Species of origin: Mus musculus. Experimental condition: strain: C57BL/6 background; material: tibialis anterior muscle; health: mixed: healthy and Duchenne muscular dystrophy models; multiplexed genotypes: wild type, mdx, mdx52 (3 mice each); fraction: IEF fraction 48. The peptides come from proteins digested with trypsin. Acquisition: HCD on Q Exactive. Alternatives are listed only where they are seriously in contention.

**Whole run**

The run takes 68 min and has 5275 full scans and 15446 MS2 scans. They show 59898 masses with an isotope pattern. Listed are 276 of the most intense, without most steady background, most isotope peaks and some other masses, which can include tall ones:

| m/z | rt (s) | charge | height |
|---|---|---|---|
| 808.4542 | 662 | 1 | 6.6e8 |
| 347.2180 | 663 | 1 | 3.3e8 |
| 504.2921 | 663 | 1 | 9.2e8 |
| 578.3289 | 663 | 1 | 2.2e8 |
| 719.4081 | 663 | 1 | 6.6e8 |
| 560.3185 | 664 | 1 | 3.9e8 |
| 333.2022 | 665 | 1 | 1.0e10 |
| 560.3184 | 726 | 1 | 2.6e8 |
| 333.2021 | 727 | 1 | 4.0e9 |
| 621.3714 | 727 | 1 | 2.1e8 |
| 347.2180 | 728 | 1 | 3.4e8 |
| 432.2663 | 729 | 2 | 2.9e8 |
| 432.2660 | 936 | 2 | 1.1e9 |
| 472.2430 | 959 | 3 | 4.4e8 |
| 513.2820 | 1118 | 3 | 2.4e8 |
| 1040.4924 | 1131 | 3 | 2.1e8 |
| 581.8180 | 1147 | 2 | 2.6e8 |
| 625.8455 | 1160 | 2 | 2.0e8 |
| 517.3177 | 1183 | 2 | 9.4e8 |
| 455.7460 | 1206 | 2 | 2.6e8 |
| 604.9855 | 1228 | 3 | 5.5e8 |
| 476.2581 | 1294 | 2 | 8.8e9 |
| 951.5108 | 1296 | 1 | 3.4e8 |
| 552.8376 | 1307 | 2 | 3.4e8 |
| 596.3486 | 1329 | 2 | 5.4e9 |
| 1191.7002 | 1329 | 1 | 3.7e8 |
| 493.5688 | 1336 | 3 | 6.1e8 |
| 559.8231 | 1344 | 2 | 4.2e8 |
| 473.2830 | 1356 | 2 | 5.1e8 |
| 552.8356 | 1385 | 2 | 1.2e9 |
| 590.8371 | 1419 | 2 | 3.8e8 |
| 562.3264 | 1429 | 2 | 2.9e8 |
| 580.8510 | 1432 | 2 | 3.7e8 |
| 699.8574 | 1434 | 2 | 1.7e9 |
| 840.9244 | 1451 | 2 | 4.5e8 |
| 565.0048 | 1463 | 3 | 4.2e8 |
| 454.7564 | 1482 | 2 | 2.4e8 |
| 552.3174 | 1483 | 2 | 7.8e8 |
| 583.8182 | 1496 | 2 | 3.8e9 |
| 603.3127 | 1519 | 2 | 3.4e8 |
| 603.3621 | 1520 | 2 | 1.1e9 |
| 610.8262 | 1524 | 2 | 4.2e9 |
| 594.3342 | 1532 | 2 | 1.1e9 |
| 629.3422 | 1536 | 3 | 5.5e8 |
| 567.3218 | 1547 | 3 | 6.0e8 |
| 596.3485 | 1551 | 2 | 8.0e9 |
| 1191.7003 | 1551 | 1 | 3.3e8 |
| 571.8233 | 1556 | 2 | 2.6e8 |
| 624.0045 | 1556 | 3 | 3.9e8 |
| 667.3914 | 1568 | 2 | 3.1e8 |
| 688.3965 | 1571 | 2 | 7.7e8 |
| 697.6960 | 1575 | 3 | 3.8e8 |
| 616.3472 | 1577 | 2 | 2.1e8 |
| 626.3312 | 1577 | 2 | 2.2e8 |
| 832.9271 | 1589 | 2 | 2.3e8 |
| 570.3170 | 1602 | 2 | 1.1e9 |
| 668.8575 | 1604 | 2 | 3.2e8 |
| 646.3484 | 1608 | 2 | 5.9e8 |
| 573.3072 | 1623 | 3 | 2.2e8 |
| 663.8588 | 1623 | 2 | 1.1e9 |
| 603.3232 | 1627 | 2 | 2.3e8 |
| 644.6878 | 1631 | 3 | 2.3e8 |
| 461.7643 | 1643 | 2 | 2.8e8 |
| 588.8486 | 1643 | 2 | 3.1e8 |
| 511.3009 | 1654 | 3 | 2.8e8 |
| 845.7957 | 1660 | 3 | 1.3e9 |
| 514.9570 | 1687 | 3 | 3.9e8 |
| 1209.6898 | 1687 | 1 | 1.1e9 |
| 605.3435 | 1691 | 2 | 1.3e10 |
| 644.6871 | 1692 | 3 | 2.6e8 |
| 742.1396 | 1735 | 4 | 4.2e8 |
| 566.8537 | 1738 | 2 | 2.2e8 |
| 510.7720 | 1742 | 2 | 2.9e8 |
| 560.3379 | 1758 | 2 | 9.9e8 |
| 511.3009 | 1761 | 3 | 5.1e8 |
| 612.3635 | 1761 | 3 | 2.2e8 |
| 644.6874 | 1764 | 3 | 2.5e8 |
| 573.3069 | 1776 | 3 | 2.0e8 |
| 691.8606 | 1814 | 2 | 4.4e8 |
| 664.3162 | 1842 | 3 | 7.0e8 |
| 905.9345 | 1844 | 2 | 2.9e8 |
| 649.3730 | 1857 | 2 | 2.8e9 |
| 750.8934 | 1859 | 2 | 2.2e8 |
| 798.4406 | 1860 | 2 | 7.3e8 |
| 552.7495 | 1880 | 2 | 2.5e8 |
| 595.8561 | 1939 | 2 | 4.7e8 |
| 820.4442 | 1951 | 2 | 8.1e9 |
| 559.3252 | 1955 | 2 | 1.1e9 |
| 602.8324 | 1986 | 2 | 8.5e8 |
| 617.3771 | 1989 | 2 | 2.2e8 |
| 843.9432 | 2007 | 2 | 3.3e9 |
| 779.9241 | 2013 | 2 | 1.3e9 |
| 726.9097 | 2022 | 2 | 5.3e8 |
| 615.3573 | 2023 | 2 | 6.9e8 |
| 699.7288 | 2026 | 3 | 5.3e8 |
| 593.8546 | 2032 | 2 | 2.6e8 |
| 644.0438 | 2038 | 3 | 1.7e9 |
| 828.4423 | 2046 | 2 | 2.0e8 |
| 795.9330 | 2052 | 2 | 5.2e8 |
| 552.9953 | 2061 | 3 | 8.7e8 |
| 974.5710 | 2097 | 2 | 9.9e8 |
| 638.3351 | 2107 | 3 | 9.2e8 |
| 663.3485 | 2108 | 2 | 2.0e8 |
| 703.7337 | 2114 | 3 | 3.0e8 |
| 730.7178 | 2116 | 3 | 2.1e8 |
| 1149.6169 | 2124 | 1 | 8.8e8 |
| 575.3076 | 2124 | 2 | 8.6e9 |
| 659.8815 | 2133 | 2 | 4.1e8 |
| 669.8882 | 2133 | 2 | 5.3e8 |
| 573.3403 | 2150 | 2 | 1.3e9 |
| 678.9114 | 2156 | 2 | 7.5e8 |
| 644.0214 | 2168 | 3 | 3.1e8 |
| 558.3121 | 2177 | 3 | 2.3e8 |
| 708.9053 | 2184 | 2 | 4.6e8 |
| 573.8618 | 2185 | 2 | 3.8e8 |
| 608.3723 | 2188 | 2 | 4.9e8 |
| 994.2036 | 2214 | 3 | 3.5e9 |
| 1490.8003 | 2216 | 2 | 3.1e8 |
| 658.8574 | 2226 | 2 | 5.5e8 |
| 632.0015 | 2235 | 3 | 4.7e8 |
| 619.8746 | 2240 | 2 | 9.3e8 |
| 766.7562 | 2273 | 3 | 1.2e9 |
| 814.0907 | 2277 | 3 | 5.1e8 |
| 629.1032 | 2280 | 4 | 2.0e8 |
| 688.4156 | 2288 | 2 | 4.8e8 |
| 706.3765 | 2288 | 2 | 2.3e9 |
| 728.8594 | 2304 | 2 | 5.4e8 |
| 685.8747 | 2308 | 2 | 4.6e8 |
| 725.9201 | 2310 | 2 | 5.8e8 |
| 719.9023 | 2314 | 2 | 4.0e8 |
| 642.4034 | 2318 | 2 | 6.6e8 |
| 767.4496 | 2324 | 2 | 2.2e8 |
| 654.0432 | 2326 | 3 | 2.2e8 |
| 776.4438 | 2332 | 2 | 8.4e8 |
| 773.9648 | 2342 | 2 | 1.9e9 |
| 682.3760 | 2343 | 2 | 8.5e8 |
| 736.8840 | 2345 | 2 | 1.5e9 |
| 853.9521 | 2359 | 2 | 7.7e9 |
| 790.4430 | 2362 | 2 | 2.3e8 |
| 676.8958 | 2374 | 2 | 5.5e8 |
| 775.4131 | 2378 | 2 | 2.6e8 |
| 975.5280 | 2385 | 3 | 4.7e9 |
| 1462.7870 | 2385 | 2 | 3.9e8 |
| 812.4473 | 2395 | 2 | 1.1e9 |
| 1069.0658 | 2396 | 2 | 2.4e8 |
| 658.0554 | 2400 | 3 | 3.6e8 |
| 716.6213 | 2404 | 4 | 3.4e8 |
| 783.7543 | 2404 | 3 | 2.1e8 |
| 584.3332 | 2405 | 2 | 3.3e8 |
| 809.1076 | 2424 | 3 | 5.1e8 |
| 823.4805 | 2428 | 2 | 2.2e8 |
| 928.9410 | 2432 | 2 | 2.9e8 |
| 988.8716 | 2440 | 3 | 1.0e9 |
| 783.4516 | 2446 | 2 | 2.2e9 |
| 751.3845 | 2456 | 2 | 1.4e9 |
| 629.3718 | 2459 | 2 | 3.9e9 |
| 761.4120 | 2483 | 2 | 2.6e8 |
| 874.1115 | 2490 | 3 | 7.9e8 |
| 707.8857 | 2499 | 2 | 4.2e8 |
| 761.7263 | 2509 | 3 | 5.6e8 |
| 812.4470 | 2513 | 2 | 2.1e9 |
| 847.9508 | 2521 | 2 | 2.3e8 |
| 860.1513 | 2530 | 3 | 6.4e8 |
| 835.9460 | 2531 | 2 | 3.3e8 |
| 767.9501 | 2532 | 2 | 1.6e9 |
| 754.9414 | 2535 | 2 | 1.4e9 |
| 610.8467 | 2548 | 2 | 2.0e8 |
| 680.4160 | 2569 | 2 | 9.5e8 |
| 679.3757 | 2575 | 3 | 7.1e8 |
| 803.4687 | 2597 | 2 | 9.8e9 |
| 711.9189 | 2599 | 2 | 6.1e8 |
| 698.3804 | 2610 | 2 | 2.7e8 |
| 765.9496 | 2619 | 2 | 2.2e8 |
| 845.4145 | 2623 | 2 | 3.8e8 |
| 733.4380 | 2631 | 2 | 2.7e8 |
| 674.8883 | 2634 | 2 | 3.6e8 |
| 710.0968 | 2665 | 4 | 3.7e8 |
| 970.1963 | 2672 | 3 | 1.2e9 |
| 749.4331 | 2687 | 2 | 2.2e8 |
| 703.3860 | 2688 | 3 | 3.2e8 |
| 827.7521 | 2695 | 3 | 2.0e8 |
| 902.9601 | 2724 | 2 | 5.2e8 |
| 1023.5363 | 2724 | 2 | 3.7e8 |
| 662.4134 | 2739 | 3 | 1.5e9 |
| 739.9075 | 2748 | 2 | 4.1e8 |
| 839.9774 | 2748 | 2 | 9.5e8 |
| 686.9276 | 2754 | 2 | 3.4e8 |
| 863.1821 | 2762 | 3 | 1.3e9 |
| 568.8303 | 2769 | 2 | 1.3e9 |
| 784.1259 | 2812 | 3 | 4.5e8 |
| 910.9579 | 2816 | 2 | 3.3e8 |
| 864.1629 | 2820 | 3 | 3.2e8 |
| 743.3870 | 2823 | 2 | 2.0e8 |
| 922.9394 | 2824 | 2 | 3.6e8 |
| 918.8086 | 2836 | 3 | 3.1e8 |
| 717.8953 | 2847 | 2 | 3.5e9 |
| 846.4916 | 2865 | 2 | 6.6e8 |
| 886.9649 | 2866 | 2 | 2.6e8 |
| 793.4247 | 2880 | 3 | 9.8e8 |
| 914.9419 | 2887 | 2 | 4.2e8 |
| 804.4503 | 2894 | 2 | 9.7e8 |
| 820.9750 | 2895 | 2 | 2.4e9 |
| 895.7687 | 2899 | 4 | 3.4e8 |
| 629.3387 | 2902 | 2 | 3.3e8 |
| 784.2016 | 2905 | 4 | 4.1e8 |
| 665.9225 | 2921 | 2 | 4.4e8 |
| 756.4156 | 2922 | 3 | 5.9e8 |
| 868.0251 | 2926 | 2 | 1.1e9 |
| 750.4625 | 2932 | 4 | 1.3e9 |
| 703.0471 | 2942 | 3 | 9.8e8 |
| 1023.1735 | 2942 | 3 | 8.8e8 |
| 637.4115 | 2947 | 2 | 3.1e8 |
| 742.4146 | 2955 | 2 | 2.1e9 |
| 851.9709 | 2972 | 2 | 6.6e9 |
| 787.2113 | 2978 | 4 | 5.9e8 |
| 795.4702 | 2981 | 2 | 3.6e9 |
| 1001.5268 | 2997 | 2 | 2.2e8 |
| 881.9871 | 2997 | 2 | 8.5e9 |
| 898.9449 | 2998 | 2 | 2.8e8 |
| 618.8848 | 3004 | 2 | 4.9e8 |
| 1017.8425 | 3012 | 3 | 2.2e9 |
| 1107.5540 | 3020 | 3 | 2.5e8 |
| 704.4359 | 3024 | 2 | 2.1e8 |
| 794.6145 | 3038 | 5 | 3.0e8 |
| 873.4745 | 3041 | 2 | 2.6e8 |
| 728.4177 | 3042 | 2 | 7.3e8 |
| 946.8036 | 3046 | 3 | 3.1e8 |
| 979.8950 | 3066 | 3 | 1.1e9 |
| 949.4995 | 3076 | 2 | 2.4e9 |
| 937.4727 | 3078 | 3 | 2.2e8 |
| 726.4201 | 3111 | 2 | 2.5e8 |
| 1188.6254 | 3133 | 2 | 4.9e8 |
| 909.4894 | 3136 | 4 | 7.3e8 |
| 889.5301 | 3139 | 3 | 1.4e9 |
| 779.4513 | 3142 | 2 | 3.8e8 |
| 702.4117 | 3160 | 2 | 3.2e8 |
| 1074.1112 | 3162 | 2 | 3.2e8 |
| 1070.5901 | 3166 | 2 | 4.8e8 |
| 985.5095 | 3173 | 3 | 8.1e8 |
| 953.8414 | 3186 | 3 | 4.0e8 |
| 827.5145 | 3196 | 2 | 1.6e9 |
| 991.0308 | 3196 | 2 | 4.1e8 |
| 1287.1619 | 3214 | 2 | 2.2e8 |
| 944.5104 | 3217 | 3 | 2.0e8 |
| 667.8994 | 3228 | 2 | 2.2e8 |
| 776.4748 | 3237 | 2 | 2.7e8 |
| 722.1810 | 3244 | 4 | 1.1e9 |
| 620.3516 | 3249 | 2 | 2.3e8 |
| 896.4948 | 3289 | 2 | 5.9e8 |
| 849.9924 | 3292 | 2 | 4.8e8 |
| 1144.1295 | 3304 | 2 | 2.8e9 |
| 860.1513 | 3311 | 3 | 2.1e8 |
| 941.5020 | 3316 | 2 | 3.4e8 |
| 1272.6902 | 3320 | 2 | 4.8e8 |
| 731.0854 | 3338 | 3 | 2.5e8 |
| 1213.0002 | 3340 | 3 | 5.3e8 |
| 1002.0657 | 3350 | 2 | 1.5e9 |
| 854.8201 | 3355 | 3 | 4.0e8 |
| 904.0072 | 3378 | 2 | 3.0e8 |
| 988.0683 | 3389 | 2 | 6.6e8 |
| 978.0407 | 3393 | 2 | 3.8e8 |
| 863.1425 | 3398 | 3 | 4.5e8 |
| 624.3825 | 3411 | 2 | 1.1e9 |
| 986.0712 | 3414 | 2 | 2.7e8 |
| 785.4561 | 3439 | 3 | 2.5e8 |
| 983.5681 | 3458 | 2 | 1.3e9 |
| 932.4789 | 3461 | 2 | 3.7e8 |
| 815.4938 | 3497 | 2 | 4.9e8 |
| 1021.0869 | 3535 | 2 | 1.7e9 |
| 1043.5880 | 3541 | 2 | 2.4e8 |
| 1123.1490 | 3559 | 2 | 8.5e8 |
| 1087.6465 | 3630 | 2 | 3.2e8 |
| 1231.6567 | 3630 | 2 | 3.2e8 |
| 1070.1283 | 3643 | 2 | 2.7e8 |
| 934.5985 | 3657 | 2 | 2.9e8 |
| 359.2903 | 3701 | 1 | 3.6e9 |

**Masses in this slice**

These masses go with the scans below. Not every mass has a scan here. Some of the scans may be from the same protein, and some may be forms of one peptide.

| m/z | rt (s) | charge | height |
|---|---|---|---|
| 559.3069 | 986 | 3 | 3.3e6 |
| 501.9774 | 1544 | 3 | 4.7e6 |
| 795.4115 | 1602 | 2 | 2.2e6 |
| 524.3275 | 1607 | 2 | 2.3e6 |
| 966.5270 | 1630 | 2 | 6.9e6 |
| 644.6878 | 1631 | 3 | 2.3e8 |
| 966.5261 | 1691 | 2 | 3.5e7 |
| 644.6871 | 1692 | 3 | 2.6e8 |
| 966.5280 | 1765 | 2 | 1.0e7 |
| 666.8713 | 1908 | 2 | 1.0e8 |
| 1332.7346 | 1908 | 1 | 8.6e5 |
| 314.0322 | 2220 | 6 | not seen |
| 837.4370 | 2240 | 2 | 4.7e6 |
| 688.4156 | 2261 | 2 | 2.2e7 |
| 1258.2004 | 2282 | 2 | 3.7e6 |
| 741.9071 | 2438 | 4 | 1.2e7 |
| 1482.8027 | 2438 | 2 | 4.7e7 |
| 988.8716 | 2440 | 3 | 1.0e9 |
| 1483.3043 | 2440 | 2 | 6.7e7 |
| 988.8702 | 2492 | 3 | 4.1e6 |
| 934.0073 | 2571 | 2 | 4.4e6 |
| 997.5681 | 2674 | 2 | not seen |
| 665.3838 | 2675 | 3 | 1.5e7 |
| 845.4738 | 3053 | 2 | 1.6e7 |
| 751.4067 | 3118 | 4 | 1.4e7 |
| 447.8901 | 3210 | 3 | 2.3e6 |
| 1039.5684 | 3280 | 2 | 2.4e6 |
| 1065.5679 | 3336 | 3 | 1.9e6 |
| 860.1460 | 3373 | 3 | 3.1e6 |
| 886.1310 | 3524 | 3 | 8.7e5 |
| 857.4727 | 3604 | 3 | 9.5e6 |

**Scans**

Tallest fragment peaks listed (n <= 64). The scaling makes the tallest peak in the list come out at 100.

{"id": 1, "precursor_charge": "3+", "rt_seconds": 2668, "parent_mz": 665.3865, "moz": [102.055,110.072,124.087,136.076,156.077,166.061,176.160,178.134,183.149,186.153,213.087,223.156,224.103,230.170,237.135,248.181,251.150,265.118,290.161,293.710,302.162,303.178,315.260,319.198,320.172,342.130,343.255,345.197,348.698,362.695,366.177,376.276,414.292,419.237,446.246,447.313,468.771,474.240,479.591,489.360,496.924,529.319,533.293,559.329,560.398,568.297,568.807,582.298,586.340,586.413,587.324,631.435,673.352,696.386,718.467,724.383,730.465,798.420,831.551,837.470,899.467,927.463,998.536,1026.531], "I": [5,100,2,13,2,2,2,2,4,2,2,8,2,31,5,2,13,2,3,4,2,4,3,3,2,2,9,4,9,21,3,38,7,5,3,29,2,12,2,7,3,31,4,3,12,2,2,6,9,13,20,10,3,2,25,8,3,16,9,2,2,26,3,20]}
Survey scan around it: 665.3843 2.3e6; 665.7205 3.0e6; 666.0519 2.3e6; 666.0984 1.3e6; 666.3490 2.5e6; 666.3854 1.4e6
Best candidate: [TMT6plex]-LADGPDEVHLSAIAK[TMT6plex]
Confidence in the match: confident, 99%
Source protein: Acyl-CoA dehydrogenase family member 11 (Acad11, Q80XL6)
Labelled peaks:
102.06  Imm-E
110.07  Imm-H
213.09  PD internal
223.16  HL-CO internal
230.17  intact tag
237.14  VH internal
251.15  HL internal
315.26  a1
342.13  PDE internal
343.26  b1
366.18  EVH internal
376.28  y1
414.29  b2
447.31  y2
529.32  b3
560.40  y3
582.30  b9++
586.34  b4
631.44  y4
673.35  b11-H2O++
696.39  y11-NH3++
718.47  y5
798.42  b6
831.55  y6
899.47  a7
927.46  b7
998.54  a8
1026.53  b8

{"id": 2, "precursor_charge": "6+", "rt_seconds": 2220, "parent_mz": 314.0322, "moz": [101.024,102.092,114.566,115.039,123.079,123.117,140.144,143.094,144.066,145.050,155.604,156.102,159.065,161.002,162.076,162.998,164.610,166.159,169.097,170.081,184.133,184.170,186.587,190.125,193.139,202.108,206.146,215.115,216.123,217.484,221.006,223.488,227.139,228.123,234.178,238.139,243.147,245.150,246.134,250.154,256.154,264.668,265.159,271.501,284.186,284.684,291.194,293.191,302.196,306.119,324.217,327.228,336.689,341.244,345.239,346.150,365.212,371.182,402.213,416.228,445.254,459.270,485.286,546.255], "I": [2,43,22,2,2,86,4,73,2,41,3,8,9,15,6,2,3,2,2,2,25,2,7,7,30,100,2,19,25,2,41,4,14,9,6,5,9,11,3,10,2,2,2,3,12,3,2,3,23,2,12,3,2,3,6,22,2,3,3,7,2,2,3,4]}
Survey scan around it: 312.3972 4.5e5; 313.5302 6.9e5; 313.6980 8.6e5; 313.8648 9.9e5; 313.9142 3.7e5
Best candidate: none found

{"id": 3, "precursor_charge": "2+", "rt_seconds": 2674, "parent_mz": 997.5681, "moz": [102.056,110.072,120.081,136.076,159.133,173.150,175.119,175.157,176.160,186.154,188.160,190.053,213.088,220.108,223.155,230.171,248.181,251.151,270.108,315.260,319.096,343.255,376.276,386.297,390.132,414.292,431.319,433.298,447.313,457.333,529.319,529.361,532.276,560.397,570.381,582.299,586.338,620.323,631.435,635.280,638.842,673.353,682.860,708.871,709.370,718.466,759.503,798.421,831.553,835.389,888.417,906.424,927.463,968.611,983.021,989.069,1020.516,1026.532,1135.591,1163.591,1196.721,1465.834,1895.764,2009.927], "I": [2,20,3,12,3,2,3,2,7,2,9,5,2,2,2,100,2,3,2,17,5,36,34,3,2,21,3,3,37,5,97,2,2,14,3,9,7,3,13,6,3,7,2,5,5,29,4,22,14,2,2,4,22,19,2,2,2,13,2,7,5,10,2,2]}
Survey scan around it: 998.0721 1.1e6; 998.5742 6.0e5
Same neutral mass as scan 1, at another charge and at about the same time. Recurring here: that scan's b8, b9++, y1, y2, y3, y4, y5 and y6.
Best candidate: [TMT6plex]-LADGPDEVHLSAIAK[TMT6plex]
Confidence in the match: confident, 99%
Source protein: Acyl-CoA dehydrogenase family member 11 (Acad11, Q80XL6)
Labelled peaks:
102.06  Imm-E
110.07  Imm-H
213.09  PD internal
223.16  HL-CO internal
230.17  intact tag
251.15  HL internal
270.11  DGP internal
315.26  a1
343.26  b1
376.28  y1
386.30  a2
414.29  b2
447.31  y2
529.32  b3
560.40  y3
582.30  b9++
586.34  b4
631.44  y4
638.84  b10++
673.35  b11-H2O++
708.87  b12-H2O++
709.37  b12-H2O++ 13C
718.47  y5
798.42  b6
831.55  y6
927.46  b7
968.61  y7
1026.53  b8
1135.59  a9
1163.59  b9
1196.72  y9
1465.83  y12

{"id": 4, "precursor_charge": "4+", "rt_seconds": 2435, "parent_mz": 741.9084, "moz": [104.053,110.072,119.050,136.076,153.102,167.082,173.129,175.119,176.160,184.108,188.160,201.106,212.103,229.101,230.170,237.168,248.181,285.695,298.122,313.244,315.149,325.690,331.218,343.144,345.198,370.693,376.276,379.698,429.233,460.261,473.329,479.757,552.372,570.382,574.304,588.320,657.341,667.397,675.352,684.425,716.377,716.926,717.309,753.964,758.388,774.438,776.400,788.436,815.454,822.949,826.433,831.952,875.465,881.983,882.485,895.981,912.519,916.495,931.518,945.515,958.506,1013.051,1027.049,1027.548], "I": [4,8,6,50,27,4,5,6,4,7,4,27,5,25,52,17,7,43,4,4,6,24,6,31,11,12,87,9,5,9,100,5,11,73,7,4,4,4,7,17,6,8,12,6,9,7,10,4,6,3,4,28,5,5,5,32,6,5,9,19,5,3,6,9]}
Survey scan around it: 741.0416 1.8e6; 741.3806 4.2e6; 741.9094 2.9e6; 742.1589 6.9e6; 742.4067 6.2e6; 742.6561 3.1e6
Best candidate: [TMT6plex]-TEGGTTVTVK[TMT6plex]DDQVYPMNPPK[TMT6plex]
Confidence in the match: confident, 99%
Source protein: Myosin-1 (Myh1, Q5SX40)
Labelled peaks:
104.05  Imm-M
136.08  Imm-Y
184.11  NP-CO internal
201.11  PM-CO internal
212.10  NP internal
229.10  PM internal
230.17  intact tag
237.17  y2++
285.70  y3++
331.22  b1
343.14  PMN internal
376.28  y1
460.26  b2
473.33  y2
552.37  y3-H2O
570.38  y3
574.30  b4
588.32  K[TMT6plex]DD internal
657.34  b5-H2O
667.40  y4-NH3
675.35  b5
684.43  y4
716.38  K[TMT6plex]DDQ internal
716.93  b10++
758.39  b6-H2O
774.44  b11++
776.40  b6
822.95  b12-H2O++
831.95  b12++
875.47  b7
895.98  b13++
912.52  y6
945.52  b14++
958.51  b8-H2O
1027.05  b15++
1027.55  b15++ 13C

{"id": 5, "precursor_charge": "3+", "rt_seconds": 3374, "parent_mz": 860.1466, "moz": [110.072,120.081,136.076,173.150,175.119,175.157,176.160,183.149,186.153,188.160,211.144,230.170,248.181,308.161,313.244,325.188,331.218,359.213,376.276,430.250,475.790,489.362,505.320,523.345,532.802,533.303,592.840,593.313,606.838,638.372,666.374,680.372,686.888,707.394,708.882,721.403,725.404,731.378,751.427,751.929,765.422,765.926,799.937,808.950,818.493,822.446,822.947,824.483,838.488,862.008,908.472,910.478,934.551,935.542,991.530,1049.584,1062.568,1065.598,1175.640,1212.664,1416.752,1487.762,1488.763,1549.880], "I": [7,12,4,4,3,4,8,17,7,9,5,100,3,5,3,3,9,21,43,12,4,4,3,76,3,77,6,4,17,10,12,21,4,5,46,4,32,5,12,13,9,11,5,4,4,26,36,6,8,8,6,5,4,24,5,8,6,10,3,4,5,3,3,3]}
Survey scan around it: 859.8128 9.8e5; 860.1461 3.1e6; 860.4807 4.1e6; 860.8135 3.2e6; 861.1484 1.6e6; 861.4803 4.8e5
Best candidate: [TMT6plex]-EAYK[TMT6plex]DFFGINPISN[Deamidated]FK[TMT6plex]
Confidence in the match: confident, 99%
Source protein: Sarcalumenin (Srl, Q7TQ48)
Labelled peaks:
120.08  Imm-F
136.08  Imm-Y
183.15  PI-CO internal
211.14  PI internal
230.17  intact tag
325.19  INP internal
331.22  a1
359.21  b1
376.28  y1
430.25  b2
475.79  b4++
523.35  y2
533.30  b5++
593.31  b3
606.84  b6++
638.37  y3
680.37  b7++
707.39  y4-H2O
708.88  b8++
725.40  y4
765.42  b9++
765.93  b9++ 13C
822.45  b10++
822.95  b10++ 13C
838.49  y5
935.54  y6
1049.58  y7
1065.60  b5
1212.66  b6
1416.75  b8

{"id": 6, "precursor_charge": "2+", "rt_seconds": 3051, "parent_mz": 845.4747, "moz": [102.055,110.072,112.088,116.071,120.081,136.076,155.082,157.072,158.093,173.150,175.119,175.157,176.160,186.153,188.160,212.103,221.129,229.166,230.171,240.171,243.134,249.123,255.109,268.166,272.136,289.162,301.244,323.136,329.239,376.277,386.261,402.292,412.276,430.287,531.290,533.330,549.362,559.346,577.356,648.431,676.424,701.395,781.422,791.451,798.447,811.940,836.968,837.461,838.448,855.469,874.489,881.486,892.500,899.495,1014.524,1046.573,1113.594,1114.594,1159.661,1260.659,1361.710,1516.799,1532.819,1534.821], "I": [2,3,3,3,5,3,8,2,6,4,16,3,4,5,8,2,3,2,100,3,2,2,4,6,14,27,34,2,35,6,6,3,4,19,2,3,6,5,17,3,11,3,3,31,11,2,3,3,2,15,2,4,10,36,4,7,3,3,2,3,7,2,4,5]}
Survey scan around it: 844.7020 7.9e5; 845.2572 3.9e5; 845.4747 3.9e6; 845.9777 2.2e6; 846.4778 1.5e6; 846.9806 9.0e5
Best candidate: [TMT6plex]-VTFVDTPGIIENR
Confidence in the match: confident, 99%
Source protein: Sarcalumenin (Srl, Q7TQ48)
Labelled peaks:
102.06  Imm-E
112.09  Imm-R-NH3
120.08  Imm-F
155.08  PG internal
158.09  y1-NH3
175.12  y1
221.13  TF-CO internal
230.17  intact tag
243.13  IE internal
249.12  TF internal
268.17  PGI internal
272.14  y2-NH3
289.16  y2
301.24  a1
329.24  b1
402.29  a2
412.28  b2-H2O
430.29  b2
531.29  y4
549.36  a3
559.35  b3-H2O
577.36  b3
648.43  a4
676.42  b4
701.40  y6
781.42  y7-NH3
791.45  b5
798.45  y7
836.97  p-NH3++
874.49  b6-H2O
881.49  y8-H2O
892.50  b6
899.50  y8
1014.52  y9
1046.57  b8
1113.59  y10
1114.59  y10 13C
1159.66  b9
1260.66  y11
1361.71  y12

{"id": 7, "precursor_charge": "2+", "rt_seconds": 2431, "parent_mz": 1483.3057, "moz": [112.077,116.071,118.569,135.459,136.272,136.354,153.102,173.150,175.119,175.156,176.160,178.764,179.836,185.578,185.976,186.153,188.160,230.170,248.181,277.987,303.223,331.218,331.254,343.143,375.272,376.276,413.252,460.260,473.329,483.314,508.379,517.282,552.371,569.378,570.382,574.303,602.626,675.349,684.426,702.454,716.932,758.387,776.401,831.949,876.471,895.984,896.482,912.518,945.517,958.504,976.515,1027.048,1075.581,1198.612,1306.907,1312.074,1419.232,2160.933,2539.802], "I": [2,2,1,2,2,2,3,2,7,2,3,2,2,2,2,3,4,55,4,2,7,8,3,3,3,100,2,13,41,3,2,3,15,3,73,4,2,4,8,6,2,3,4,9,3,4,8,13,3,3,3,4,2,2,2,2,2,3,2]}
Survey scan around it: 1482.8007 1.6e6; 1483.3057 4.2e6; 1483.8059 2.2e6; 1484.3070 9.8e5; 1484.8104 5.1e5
Best candidate: [TMT6plex]-TEGGTTVTVK[TMT6plex]DDQVYPMNPPK[TMT6plex] selected as M+1
Confidence in the match: confident, 99%
Source protein: Myosin-1 (Myh1, Q5SX40)
Labelled peaks:
230.17  intact tag
303.22  a1
331.22  b1
343.14  PMN internal
376.28  y1
460.26  b2
473.33  y2
517.28  b3
552.37  y3-H2O
570.38  y3
574.30  b4
675.35  b5
684.43  y4
716.93  b10++
758.39  b6-H2O
776.40  b6
831.95  b12++
895.98  b13++
896.48  b13++ 13C
912.52  y6
945.52  b14++
958.50  b8-H2O
976.52  b8
1027.05  b15++
1075.58  b9

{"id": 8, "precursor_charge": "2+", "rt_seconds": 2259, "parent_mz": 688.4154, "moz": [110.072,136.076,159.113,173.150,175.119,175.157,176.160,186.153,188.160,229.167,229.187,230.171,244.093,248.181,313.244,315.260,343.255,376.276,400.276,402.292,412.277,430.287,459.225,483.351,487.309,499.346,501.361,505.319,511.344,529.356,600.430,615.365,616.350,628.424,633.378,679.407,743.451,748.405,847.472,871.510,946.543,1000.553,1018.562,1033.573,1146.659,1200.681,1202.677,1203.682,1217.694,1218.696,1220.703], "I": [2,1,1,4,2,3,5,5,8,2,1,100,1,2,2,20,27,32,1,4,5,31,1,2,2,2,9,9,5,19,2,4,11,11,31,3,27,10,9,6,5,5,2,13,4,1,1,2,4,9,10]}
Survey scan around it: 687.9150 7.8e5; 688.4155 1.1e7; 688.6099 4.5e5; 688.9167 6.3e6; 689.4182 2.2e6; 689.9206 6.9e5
Best candidate: [TMT6plex]-LSVVDQEK[TMT6plex]
Confidence in the match: confident, 99%
Source protein: Beta-enolase (Eno3, P21550)
Labelled peaks:
230.17  intact tag
244.09  DQ internal
315.26  a1
343.26  b1
376.28  y1
402.29  a2
412.28  b2-H2O
430.29  b2
487.31  y2-H2O
501.36  a3
505.32  y2
511.34  b3-H2O
529.36  b3
600.43  a4
615.37  y3-H2O
616.35  y3-NH3
628.42  b4
633.38  y3
679.41  p-H2O++
743.45  b5
748.41  y4
847.47  y5
871.51  b6
946.54  y6
1000.55  b7
1033.57  y7

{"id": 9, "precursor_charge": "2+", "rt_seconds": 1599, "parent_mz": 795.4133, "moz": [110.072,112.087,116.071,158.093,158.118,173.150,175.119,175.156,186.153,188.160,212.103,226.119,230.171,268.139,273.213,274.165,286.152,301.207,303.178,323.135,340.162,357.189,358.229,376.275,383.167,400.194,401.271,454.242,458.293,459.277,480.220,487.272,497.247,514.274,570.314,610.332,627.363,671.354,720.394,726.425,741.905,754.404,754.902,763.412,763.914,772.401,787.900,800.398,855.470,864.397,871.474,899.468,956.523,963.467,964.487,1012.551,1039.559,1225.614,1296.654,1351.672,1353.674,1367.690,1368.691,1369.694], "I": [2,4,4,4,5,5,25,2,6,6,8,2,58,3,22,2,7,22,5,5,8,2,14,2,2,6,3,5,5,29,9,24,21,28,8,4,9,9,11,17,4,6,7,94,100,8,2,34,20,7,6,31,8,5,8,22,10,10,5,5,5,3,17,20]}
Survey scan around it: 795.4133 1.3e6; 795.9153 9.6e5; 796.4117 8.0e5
Best candidate: [TMT6plex]-AGEM[Oxidation]TEVLPNQR
Confidence in the match: confident, 99%
Source protein: SEC14-like protein 2 (Sec14l2, Q99J08)
Labelled peaks:
112.09  Imm-R-NH3
158.09  y1-NH3
175.12  y1
230.17  intact tag
273.21  a1
286.15  y2-NH3
301.21  b1
303.18  y2
340.16  PNQ internal
358.23  b2
400.19  y3-NH3
459.28  a3
487.27  b3
497.25  y4-NH3
514.27  y4
570.31  b4-CH4SO
610.33  y5-NH3
627.36  y5
671.35  b5-CH4SO
726.43  y6
763.41  p-CH4SO++
763.91  p-CH4SO++ 13C
800.40  b6-CH4SO
855.47  y7
864.40  b6
899.47  b7-CH4SO
956.52  y8
963.47  b7
1012.55  b8-CH4SO
1039.56  y9-CH4SO
1225.61  y11-CH4SO

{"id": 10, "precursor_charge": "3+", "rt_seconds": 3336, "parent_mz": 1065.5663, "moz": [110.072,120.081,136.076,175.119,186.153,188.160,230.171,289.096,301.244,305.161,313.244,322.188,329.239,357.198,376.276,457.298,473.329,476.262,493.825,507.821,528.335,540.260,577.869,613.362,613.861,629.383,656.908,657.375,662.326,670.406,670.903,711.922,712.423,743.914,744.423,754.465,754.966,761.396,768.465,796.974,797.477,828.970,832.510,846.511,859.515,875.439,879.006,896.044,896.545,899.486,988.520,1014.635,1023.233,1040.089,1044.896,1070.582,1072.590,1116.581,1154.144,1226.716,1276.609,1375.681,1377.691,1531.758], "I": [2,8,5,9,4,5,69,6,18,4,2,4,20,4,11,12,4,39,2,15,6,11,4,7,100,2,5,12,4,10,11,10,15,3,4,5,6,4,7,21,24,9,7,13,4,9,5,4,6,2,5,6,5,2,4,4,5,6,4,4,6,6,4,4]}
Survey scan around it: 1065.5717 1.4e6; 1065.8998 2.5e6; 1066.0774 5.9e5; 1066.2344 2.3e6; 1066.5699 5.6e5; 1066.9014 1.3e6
Best candidate: [TMT6plex]-VQAEK[TMT6plex]PDIM[Oxidation]LGVVC[Carbamidomethyl]GALNVADAM[Oxidation]FR
Confidence in the match: confident, 99%
Source protein: Acetyl-CoA carboxylase 2 (Acacb, E9Q4Z2)
Labelled peaks:
120.08  Imm-F
175.12  y1
230.17  intact tag
289.10  C[Carbamidomethyl]GA internal
301.24  a1
305.16  y2-NH3
322.19  y2
329.24  b1
457.30  b2
476.26  y4-CH4SO
507.82  b5++
528.34  b3
540.26  y4
613.86  b7++
629.38  a4
657.38  b4
662.33  y6-CH4SO
670.41  b8++
670.90  b8++ 13C
761.40  y7-CH4SO
828.97  b11++
875.44  y8-CH4SO
988.52  y9-CH4SO
1014.64  b5
1116.58  y11-CH4SO
1226.72  b7
1276.61  y12-CH4SO
1375.68  y13-CH4SO

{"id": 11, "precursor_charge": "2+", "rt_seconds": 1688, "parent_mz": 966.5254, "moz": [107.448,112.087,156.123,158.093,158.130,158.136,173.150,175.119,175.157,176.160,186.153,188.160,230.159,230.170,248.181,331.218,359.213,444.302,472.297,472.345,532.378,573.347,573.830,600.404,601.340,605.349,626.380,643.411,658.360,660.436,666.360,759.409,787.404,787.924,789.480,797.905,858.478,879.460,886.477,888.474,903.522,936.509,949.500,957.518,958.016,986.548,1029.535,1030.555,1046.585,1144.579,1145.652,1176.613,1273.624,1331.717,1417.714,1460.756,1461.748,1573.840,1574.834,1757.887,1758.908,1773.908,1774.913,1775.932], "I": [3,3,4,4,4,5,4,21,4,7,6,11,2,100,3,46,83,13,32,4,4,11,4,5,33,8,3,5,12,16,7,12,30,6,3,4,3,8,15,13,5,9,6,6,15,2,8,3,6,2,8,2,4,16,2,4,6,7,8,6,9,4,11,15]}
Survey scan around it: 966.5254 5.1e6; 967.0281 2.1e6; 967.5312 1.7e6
Best candidate: [TMT6plex]-ELEGEVE[Methyl]NEQK[TMT6plex]R
Confidence in the match: probable, 90%
Source protein: Myosin-1 (Myh1, Q5SX40) (or a close relative)
Labelled peaks:
112.09  Imm-R-NH3
158.09  y1-NH3
175.12  y1
230.17  intact tag
331.22  a1
359.21  b1
444.30  a2
472.30  b2
532.38  y2
573.35  a3
601.34  b3
643.41  y3-NH3
658.36  b4
660.44  y3
666.36  y9++
759.41  a5
787.40  b5
789.48  y4
858.48  a6
886.48  b6
903.52  y5
957.52  p-H2O++
958.02  p-NH3++
1029.54  b7
1046.59  y6
1145.65  y7
1331.72  y9
1460.76  y10
1461.75  y10 13C
1573.84  y11
1574.83  y11 13C

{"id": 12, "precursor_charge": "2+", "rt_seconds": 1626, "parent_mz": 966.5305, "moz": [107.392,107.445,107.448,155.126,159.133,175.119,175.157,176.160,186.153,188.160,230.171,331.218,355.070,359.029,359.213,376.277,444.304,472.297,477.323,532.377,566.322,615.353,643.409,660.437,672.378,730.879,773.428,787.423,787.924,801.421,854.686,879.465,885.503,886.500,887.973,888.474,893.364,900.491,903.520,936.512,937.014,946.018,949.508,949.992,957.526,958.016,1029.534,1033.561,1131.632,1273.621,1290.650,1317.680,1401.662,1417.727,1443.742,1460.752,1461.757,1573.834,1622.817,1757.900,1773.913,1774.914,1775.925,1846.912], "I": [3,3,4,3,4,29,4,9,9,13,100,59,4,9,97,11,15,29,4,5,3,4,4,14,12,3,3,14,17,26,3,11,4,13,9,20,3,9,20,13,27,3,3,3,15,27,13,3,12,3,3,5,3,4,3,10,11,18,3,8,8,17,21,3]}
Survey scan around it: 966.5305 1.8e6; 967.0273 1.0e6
The same precursor as scan 11. A modification may sit on another residue here, which would move the fragments between the two sites. Shared peaks include that scan's b2, b7, y1, y2, y3, y5, y10 and y11.
Best candidate: [TMT6plex]-ELE[Methyl]GEVENEQK[TMT6plex]R
Confidence in the match: probable, 90%
Source protein: Myosin-1 (Myh1, Q5SX40) (or a close relative)
Labelled peaks:
175.12  y1
230.17  intact tag
331.22  a1
359.21  b1
444.30  a2
472.30  b2
532.38  y2
566.32  y7++
615.35  b3
643.41  y3-NH3
660.44  y3
672.38  b4
730.88  y10++
773.43  a5
787.42  y11++
787.92  y11++ 13C
801.42  b5
879.47  b11++
885.50  y5-H2O
886.50  y5-NH3
900.49  b6
903.52  y5
957.53  p-H2O++
958.02  p-NH3++
1029.53  b7
1131.63  y7
1317.68  y9
1443.74  y10-NH3
1460.75  y10
1461.76  y10 13C
1573.83  y11

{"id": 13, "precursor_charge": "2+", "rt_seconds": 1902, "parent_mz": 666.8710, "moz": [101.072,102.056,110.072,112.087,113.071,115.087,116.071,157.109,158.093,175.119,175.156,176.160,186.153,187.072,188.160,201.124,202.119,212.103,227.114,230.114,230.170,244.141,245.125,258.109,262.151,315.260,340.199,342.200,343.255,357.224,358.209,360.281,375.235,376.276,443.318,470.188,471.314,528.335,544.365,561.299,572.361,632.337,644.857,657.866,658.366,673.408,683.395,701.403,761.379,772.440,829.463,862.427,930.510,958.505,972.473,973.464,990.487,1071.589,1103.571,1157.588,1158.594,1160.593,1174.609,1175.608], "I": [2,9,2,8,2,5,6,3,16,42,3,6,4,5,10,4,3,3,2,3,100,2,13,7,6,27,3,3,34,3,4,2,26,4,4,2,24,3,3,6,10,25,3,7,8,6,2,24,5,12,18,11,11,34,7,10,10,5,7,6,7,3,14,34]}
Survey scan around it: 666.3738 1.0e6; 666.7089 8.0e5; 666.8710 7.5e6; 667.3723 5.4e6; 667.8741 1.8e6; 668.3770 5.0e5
Best candidate: [TMT6plex]-LQTEAGELSR
Confidence in the match: confident, 99%
Source protein: Myosin-3 (Myh3, P13541)
Labelled peaks:
101.07  Imm-Q
102.06  Imm-E
112.09  Imm-R-NH3
157.11  y1-H2O
158.09  y1-NH3
175.12  y1
187.07  GE internal
201.12  LS internal
202.12  QT-CO internal
212.10  QT-H2O internal
230.11  QT internal
230.17  intact tag
244.14  y2-H2O
245.13  y2-NH3
258.11  EAG internal
262.15  y2
315.26  a1
343.26  b1
357.22  y3-H2O
358.21  y3-NH3
375.24  y3
443.32  a2
471.31  b2
544.37  a3
561.30  y5
572.36  b3
632.34  y6
657.87  p-H2O++
658.37  p-H2O++ 13C
673.41  a4
683.40  b4-H2O
701.40  b4
761.38  y7
772.44  b5
829.46  b6
862.43  y8
930.51  a7
958.51  b7
972.47  y9-H2O
973.46  y9-NH3
990.49  y9
1071.59  b8

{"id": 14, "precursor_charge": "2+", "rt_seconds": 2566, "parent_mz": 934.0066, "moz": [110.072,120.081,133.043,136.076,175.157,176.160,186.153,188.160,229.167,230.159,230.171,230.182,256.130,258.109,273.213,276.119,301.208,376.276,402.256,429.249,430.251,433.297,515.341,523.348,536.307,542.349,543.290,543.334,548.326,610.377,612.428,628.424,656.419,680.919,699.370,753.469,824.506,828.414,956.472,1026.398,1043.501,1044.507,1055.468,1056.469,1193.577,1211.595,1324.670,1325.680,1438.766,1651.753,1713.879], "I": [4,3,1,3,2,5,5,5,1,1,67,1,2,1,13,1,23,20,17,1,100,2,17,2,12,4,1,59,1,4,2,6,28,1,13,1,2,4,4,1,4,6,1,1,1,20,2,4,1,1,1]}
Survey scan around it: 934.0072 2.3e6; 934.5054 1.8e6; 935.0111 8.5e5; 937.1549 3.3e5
Best candidate: [TMT6plex]-AEILPASGAEYC[Carbamidomethyl]K[TMT6plex]
Confidence in the match: confident, 99%
Source protein: Trafficking protein particle complex subunit 10 (Trappc10, Q3TLI0)
Labelled peaks:
133.04  Imm-C(cam)
136.08  Imm-Y
230.17  intact tag
256.13  PAS internal
258.11  GAE internal
273.21  a1
301.21  b1
376.28  y1
402.26  a2
430.25  b2
515.34  a3
536.31  y2
543.33  b3
628.42  a4
656.42  b4
699.37  y3
753.47  b5
824.51  b6
828.41  y4
956.47  y6
1043.50  y7
1193.58  y9-H2O
1211.60  y9
1324.67  y10
1325.68  y10 13C

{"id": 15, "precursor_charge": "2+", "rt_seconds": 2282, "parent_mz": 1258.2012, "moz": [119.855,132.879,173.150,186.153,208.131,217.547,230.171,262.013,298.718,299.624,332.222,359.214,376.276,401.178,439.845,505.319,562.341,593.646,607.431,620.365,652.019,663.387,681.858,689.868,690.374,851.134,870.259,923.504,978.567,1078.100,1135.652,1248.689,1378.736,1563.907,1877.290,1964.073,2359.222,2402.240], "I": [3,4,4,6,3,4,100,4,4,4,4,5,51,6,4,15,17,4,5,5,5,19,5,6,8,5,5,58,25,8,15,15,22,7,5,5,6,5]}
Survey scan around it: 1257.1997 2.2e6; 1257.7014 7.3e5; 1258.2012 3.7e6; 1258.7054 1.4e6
Best candidate: [TMT6plex]-EFK[TMT6plex]DREDLVPYTGEK[TMT6plex] selected as M+2
Confidence in the match: confident, 99%
Source protein: Tropomodulin-1 (Tmod1, P49813)
Labelled peaks:
230.17  intact tag
359.21  b1
376.28  y1
401.18  DRE internal
505.32  y2
562.34  y3
620.37  FK[TMT6plex]D internal
663.39  y4
681.86  y10-NH3++
689.87  b7++
690.37  y10++
923.50  y6
978.57  b4
1078.10  y14++
1135.65  y8
1248.69  p-NH3++
1378.74  b7

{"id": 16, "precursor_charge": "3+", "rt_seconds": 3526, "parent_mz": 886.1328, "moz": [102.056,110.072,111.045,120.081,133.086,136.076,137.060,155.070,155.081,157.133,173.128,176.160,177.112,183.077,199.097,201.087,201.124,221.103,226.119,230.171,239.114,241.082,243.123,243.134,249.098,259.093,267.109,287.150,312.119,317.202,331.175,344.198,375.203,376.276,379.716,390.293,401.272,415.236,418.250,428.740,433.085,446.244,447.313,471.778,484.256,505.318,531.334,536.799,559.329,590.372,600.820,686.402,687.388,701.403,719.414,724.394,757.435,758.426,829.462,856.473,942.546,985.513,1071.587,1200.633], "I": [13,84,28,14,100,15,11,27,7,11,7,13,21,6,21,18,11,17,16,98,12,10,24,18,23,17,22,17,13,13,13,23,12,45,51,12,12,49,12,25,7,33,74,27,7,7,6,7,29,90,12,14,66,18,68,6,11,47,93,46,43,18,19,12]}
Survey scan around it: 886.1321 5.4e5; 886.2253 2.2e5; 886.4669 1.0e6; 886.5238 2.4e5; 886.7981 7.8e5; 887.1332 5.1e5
Best candidate: not identified

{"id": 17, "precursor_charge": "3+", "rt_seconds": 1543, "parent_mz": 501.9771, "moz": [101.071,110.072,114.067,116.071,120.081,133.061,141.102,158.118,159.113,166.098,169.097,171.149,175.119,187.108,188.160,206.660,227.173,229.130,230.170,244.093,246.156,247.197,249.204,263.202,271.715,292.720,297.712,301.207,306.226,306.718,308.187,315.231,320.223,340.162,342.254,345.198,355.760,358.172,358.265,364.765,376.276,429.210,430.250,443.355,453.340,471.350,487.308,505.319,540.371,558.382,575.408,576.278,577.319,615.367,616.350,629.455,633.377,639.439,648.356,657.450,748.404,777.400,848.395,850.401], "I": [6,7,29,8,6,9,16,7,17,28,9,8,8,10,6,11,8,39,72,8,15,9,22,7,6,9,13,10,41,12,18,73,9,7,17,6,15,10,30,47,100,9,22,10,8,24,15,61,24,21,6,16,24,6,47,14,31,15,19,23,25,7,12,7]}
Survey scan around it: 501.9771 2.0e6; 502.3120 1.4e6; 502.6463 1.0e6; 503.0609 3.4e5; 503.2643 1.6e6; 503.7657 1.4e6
Against scan 8, this peptide measures about 128.09 Da heavier. The peaks in common include that scan's y1, y2, y3 and y4. Shifted by that mass: that scan's b1 to 471.35 (b2 here), b2 to 558.38 (b3 here), b3 to 657.45 (b4 here).
Best candidate: K[TMT6plex]LSVVDQEK[TMT6plex]
Confidence in the match: likely, 70%
Also possible: [TMT6plex]-KLSVVDQEK[TMT6plex] - unlikely, 30%
Localization is not certain.
Source protein: Beta-enolase (Eno3, P21550)
Labelled peaks (first sequence):
101.07  Imm-Q
227.17  b2-H2O++
230.17  intact tag
308.19  y3-H2O++
320.22  b4-H2O++
345.20  y7+++
358.27  y1-H2O
376.28  y1
443.36  a2
453.34  b2-H2O
471.35  b2
487.31  y2-H2O
505.32  y2
540.37  b3-H2O
558.38  b3
615.37  y3-H2O
616.35  y3-NH3
629.46  a4
633.38  y3
639.44  b4-H2O
657.45  b4
748.40  y4

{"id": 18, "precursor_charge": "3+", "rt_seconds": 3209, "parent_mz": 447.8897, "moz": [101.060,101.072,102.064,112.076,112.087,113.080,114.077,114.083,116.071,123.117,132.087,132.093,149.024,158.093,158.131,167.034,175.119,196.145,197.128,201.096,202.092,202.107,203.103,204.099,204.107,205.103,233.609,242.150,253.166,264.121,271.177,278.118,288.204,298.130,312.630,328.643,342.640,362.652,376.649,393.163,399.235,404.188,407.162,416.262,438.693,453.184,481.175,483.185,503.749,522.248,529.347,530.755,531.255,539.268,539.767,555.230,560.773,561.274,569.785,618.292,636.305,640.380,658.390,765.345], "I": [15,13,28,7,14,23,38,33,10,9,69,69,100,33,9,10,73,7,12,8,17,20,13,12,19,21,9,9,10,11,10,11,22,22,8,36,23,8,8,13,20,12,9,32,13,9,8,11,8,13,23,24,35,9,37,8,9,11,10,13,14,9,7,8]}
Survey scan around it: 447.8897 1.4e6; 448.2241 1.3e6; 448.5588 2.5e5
Best candidate: [TMT6plex]-VVTEEEVNR, carrying a calcium ion in place of two protons (+37.947 Da) at an undetermined site
Confidence in the match: probable, 90%
Source protein: Hydrocephalus-inducing protein (Hydin, Q80W93)
Labelled peaks:
112.09  Imm-R-NH3
158.09  y1-NH3
175.12  y1
278.12  y4++
342.64  y5++
407.16  y6++
555.23  y4

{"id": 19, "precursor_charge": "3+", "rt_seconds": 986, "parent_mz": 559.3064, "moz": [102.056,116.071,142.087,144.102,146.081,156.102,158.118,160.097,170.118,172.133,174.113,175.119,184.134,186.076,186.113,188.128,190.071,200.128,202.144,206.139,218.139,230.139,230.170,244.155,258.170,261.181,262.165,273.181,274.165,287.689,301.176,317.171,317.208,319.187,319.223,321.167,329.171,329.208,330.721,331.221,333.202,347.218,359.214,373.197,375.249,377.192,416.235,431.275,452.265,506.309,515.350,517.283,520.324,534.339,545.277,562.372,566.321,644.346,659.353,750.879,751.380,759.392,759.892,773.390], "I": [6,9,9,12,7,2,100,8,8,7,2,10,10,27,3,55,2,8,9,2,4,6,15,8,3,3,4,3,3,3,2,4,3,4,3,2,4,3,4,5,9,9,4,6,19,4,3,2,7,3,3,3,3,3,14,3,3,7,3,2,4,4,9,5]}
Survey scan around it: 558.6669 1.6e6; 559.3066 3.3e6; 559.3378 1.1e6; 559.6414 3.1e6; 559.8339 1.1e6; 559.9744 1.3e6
Against scan 11, this peptide measures about 256.14 Da lighter. Recurring here: scan 11's b1 and y1. Moved by the same mass: scan 11's b7 to 773.39 (b5 here).
Best candidate: [TMT6plex]-EGEVENEQK[TMT6plex]R
Confidence in the match: likely, 80%
Source protein: Myosin-1 (Myh1, Q5SX40) (or a close relative), if the peptide is right
Labelled peaks:
102.06  Imm-E
175.12  y1
230.17  intact tag
330.72  y3++
331.22  a1
359.21  b1
416.24  b2
452.27  y5++
515.35  y2-NH3
517.28  a3
545.28  b3
566.32  y7++
644.35  b4
659.35  y9++
773.39  b5

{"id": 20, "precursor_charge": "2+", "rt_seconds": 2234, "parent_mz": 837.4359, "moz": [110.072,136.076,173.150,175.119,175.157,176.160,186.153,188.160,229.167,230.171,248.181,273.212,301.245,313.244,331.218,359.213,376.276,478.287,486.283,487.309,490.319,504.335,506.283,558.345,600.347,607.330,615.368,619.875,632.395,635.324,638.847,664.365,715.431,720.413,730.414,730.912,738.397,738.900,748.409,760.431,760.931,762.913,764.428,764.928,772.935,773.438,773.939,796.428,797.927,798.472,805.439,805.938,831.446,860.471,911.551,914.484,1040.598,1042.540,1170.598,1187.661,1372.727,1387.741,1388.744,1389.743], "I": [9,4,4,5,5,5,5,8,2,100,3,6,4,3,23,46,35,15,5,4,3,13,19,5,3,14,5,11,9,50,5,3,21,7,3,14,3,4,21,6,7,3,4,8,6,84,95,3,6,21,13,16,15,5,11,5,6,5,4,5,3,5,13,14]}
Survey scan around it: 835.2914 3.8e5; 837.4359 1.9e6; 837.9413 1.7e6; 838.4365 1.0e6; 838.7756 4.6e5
Best candidate: [TMT6plex]-EFELM[Oxidation]M[Oxidation]QQK[TMT6plex]
Confidence in the match: confident, 99%
Source protein: Guanylate-binding protein 2 (Gbp2, Q9Z0E6)
Labelled peaks:
230.17  intact tag
331.22  a1
359.21  b1
376.28  y1
478.29  a2
487.31  y2-NH3
504.34  y2
506.28  b2
607.33  a3
615.37  y3-NH3
632.40  y3
635.32  b3
715.43  y4-CH4SO
720.41  a4
748.41  b4
805.44  p-CH4SO++
805.94  p-CH4SO++ 13C
831.45  b5-CH4SO

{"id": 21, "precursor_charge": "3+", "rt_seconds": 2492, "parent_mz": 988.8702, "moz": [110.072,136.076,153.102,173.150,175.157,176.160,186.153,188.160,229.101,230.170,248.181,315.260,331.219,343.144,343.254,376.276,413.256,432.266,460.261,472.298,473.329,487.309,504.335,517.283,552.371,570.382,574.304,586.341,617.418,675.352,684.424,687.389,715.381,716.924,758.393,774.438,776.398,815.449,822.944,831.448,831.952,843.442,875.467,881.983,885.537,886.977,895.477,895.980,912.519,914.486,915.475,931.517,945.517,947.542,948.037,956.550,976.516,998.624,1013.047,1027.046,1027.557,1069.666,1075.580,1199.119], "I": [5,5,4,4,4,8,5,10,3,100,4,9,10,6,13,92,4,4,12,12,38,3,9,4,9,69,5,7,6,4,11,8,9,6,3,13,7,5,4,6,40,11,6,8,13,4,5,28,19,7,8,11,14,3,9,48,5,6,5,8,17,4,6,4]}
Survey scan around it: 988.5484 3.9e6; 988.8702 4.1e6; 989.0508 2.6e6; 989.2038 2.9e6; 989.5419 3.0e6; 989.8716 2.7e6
Same neutral mass as scan 4, in a different charge state. The peaks in common include scan 4's b13++, b14++, b15++, y1, y2, y3, y4 and y6.
Best candidate: [TMT6plex]-TEGGTTVTVK[TMT6plex]DDQVYPMNPPK[TMT6plex]
Confidence in the match: confident, 99%
Source protein: Myosin-1 (Myh1, Q5SX40)
Labelled peaks:
136.08  Imm-Y
229.10  PM internal
230.17  intact tag
331.22  b1
343.14  PMN internal
376.28  y1
432.27  a2
460.26  b2
473.33  y2
517.28  b3
552.37  y3-H2O
570.38  y3
574.30  b4
675.35  b5
684.42  y4
687.39  VK[TMT6plex]DD internal
716.92  b10++
758.39  b6-H2O
774.44  b11++
776.40  b6
822.94  b12-H2O++
831.95  b12++
875.47  b7
886.98  b13-H2O++
895.98  b13++
912.52  y6
945.52  b14++
976.52  b8
1027.05  b15++
1027.56  b15++ 13C
1075.58  b9

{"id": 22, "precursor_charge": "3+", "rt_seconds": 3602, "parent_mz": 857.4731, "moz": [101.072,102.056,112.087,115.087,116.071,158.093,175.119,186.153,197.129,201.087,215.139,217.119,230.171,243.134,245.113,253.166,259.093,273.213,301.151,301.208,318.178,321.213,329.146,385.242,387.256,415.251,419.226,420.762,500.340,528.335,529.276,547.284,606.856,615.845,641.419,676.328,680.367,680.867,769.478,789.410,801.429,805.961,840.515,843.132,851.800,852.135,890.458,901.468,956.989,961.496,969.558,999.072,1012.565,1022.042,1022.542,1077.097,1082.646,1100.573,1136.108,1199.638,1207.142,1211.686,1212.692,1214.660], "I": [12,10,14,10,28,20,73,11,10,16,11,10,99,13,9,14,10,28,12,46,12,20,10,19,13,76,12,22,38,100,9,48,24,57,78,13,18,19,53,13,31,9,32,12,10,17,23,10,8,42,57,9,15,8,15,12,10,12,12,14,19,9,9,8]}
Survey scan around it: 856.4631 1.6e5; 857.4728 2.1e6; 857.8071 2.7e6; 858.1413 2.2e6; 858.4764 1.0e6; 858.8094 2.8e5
Best candidate: [TMT6plex]-ANLLQAEIEELRATLEQTE[Methyl]R
Confidence in the match: probable, 90%
Source protein: Myosin-1 (Myh1, Q5SX40) (or a close relative)
Labelled peaks:
101.07  Imm-Q
102.06  Imm-E
112.09  Imm-R-NH3
158.09  y1-NH3
175.12  y1
197.13  TL-H2O internal
201.09  AE internal
215.14  TL internal
217.12  TE[Methyl]-CO internal
230.17  intact tag
243.13  EI internal
245.11  TE[Methyl] internal
259.09  EE internal
273.21  a1
301.15  y2-NH3
301.21  b1
318.18  y2
329.15  QAE internal
387.26  a2
415.25  b2
419.23  y3
500.34  a3
528.34  b3
529.28  y4-H2O
547.28  y4
615.85  y10++
641.42  b4
676.33  y5
680.37  y11++
680.87  y11++ 13C
769.48  b5
789.41  y6
801.43  y13++
840.52  b6
851.80  p-NH3+++
852.14  p-NH3+++ 13C
890.46  y7
901.47  y15++
956.99  y16-NH3++
961.50  y8
969.56  b7
1012.57  b16++
1022.04  y17++
1022.54  y17++ 13C
1082.65  b8
1100.57  y9-NH3
1211.69  b9
1212.69  b9 13C

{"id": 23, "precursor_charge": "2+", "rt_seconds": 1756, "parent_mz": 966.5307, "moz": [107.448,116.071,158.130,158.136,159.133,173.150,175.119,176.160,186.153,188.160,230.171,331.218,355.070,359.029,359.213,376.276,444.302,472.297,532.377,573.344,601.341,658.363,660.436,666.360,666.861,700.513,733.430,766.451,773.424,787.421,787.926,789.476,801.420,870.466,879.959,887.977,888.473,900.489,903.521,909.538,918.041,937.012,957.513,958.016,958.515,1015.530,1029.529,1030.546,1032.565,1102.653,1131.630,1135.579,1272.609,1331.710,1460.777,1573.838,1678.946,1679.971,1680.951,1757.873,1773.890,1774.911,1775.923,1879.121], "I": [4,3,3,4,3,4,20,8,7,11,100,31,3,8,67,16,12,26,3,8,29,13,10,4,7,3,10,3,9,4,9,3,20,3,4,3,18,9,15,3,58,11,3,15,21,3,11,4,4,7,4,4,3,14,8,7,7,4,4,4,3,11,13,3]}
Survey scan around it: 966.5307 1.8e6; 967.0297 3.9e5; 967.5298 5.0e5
The same precursor as scan 12, but 2 min later. A modification may sit on another residue here, which would move the fragments between the two sites. The peaks in common include that scan's b7, y1, y2, y3, y5, y7, y11 and y11++.
Best candidate: [TMT6plex]-ELEGE[Methyl]VENEQK[TMT6plex]R
Confidence in the match: probable, 90%
Source protein: Myosin-1 (Myh1, Q5SX40) (or a close relative)
Labelled peaks:
175.12  y1
230.17  intact tag
331.22  a1
359.21  b1
444.30  a2
472.30  b2
532.38  y2
573.34  a3
601.34  b3
658.36  b4
660.44  y3
666.36  y9++
773.42  a5
787.42  y11++
789.48  y4
801.42  b5
870.47  b11-H2O++
900.49  b6
903.52  y5
957.51  p-H2O++
958.02  p-NH3++
958.52  p-NH3++ 13C
1015.53  y6-NH3
1029.53  b7
1032.57  y6
1131.63  y7
1272.61  b9
1331.71  y9
1573.84  y11

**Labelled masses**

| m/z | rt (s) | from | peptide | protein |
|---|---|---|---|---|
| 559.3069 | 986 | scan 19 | [TMT6plex]-EGEVENEQK[TMT6plex]R (uncertain) | Myh1 (or a close relative), if the peptide is right |
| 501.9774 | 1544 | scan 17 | K[TMT6plex]LSVVDQEK[TMT6plex] (site uncertain) | Eno3 |
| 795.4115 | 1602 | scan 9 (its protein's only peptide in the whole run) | [TMT6plex]-AGEM[Oxidation]TEVLPNQR | Sec14l2 (rests on one peptide) |
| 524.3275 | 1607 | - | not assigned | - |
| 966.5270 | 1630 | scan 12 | [TMT6plex]-ELE[Methyl]GEVENEQK[TMT6plex]R | Myh1 (or a close relative) |
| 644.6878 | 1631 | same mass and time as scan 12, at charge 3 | [TMT6plex]-ELE[Methyl]GEVENEQK[TMT6plex]R | Myh1 (or a close relative) |
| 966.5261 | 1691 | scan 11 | [TMT6plex]-ELEGEVE[Methyl]NEQK[TMT6plex]R | Myh1 (or a close relative) |
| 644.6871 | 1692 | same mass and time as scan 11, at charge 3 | [TMT6plex]-ELEGEVE[Methyl]NEQK[TMT6plex]R | Myh1 (or a close relative) |
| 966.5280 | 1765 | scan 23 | [TMT6plex]-ELEGE[Methyl]VENEQK[TMT6plex]R | Myh1 (or a close relative) |
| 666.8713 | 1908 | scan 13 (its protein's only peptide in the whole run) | [TMT6plex]-LQTEAGELSR | Myh3 (rests on one peptide) |
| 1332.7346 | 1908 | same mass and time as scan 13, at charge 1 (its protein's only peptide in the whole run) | [TMT6plex]-LQTEAGELSR | Myh3 (rests on one peptide) |
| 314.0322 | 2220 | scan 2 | not assigned | - |
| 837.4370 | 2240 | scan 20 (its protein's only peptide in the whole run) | [TMT6plex]-EFELM[Oxidation]M[Oxidation]QQK[TMT6plex] | Gbp2 (rests on one peptide) |
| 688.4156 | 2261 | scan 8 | [TMT6plex]-LSVVDQEK[TMT6plex] | Eno3 |
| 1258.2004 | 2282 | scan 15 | [TMT6plex]-EFK[TMT6plex]DREDLVPYTGEK[TMT6plex] selected as M+2 | Tmod1 |
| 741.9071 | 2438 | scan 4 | [TMT6plex]-TEGGTTVTVK[TMT6plex]DDQVYPMNPPK[TMT6plex] | Myh1 |
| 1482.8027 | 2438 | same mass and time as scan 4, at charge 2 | [TMT6plex]-TEGGTTVTVK[TMT6plex]DDQVYPMNPPK[TMT6plex] | Myh1 |
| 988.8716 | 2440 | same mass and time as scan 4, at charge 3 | [TMT6plex]-TEGGTTVTVK[TMT6plex]DDQVYPMNPPK[TMT6plex] | Myh1 |
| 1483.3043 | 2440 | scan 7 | [TMT6plex]-TEGGTTVTVK[TMT6plex]DDQVYPMNPPK[TMT6plex] selected as M+1 | Myh1 |
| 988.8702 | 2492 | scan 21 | [TMT6plex]-TEGGTTVTVK[TMT6plex]DDQVYPMNPPK[TMT6plex] | Myh1 |
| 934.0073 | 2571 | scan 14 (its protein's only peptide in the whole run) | [TMT6plex]-AEILPASGAEYC[Carbamidomethyl]K[TMT6plex] | Trappc10 (rests on one peptide) |
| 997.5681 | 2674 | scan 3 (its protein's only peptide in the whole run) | [TMT6plex]-LADGPDEVHLSAIAK[TMT6plex] | Acad11 (rests on one peptide) |
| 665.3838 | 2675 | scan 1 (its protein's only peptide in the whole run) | [TMT6plex]-LADGPDEVHLSAIAK[TMT6plex] | Acad11 (rests on one peptide) |
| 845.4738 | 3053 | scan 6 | [TMT6plex]-VTFVDTPGIIENR | Srl |
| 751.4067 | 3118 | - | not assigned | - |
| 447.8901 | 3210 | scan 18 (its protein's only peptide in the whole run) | [TMT6plex]-VVTEEEVNR with a calcium ion in place of two protons (+37.947 Da) (unlocalised) | Hydin (rests on one peptide) |
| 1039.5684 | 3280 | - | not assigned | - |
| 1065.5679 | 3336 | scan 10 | [TMT6plex]-VQAEK[TMT6plex]PDIM[Oxidation]LGVVC[Carbamidomethyl]GALNVADAM[Oxidation]FR | Acacb |
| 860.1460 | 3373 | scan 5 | [TMT6plex]-EAYK[TMT6plex]DFFGINPISN[Deamidated]FK[TMT6plex] | Srl |
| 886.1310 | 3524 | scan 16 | not assigned | - |
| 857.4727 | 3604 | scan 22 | [TMT6plex]-ANLLQAEIEELRATLEQTE[Methyl]R | Myh1 (or a close relative) |

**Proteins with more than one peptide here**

- Scans 4, 7, 11, 12, 21, 22 and 23: 3 peptides of Myosin-1 (Myh1, Q5SX40). These scans cover residues 64-84, 1685-1704 and 1828-1839 of its 1942 residues. 2 of the peptides could also come from a close relative. Scan 19 may belong here too.
- Scans 5 and 6: 2 peptides of Sarcalumenin (Srl, Q7TQ48). These scans cover residues 185-197 and 398-413 of its 472 residues.
- Scans 8 and 17: 2 peptides of Beta-enolase (Eno3, P21550). These scans cover residues 81-89 of its 434 residues.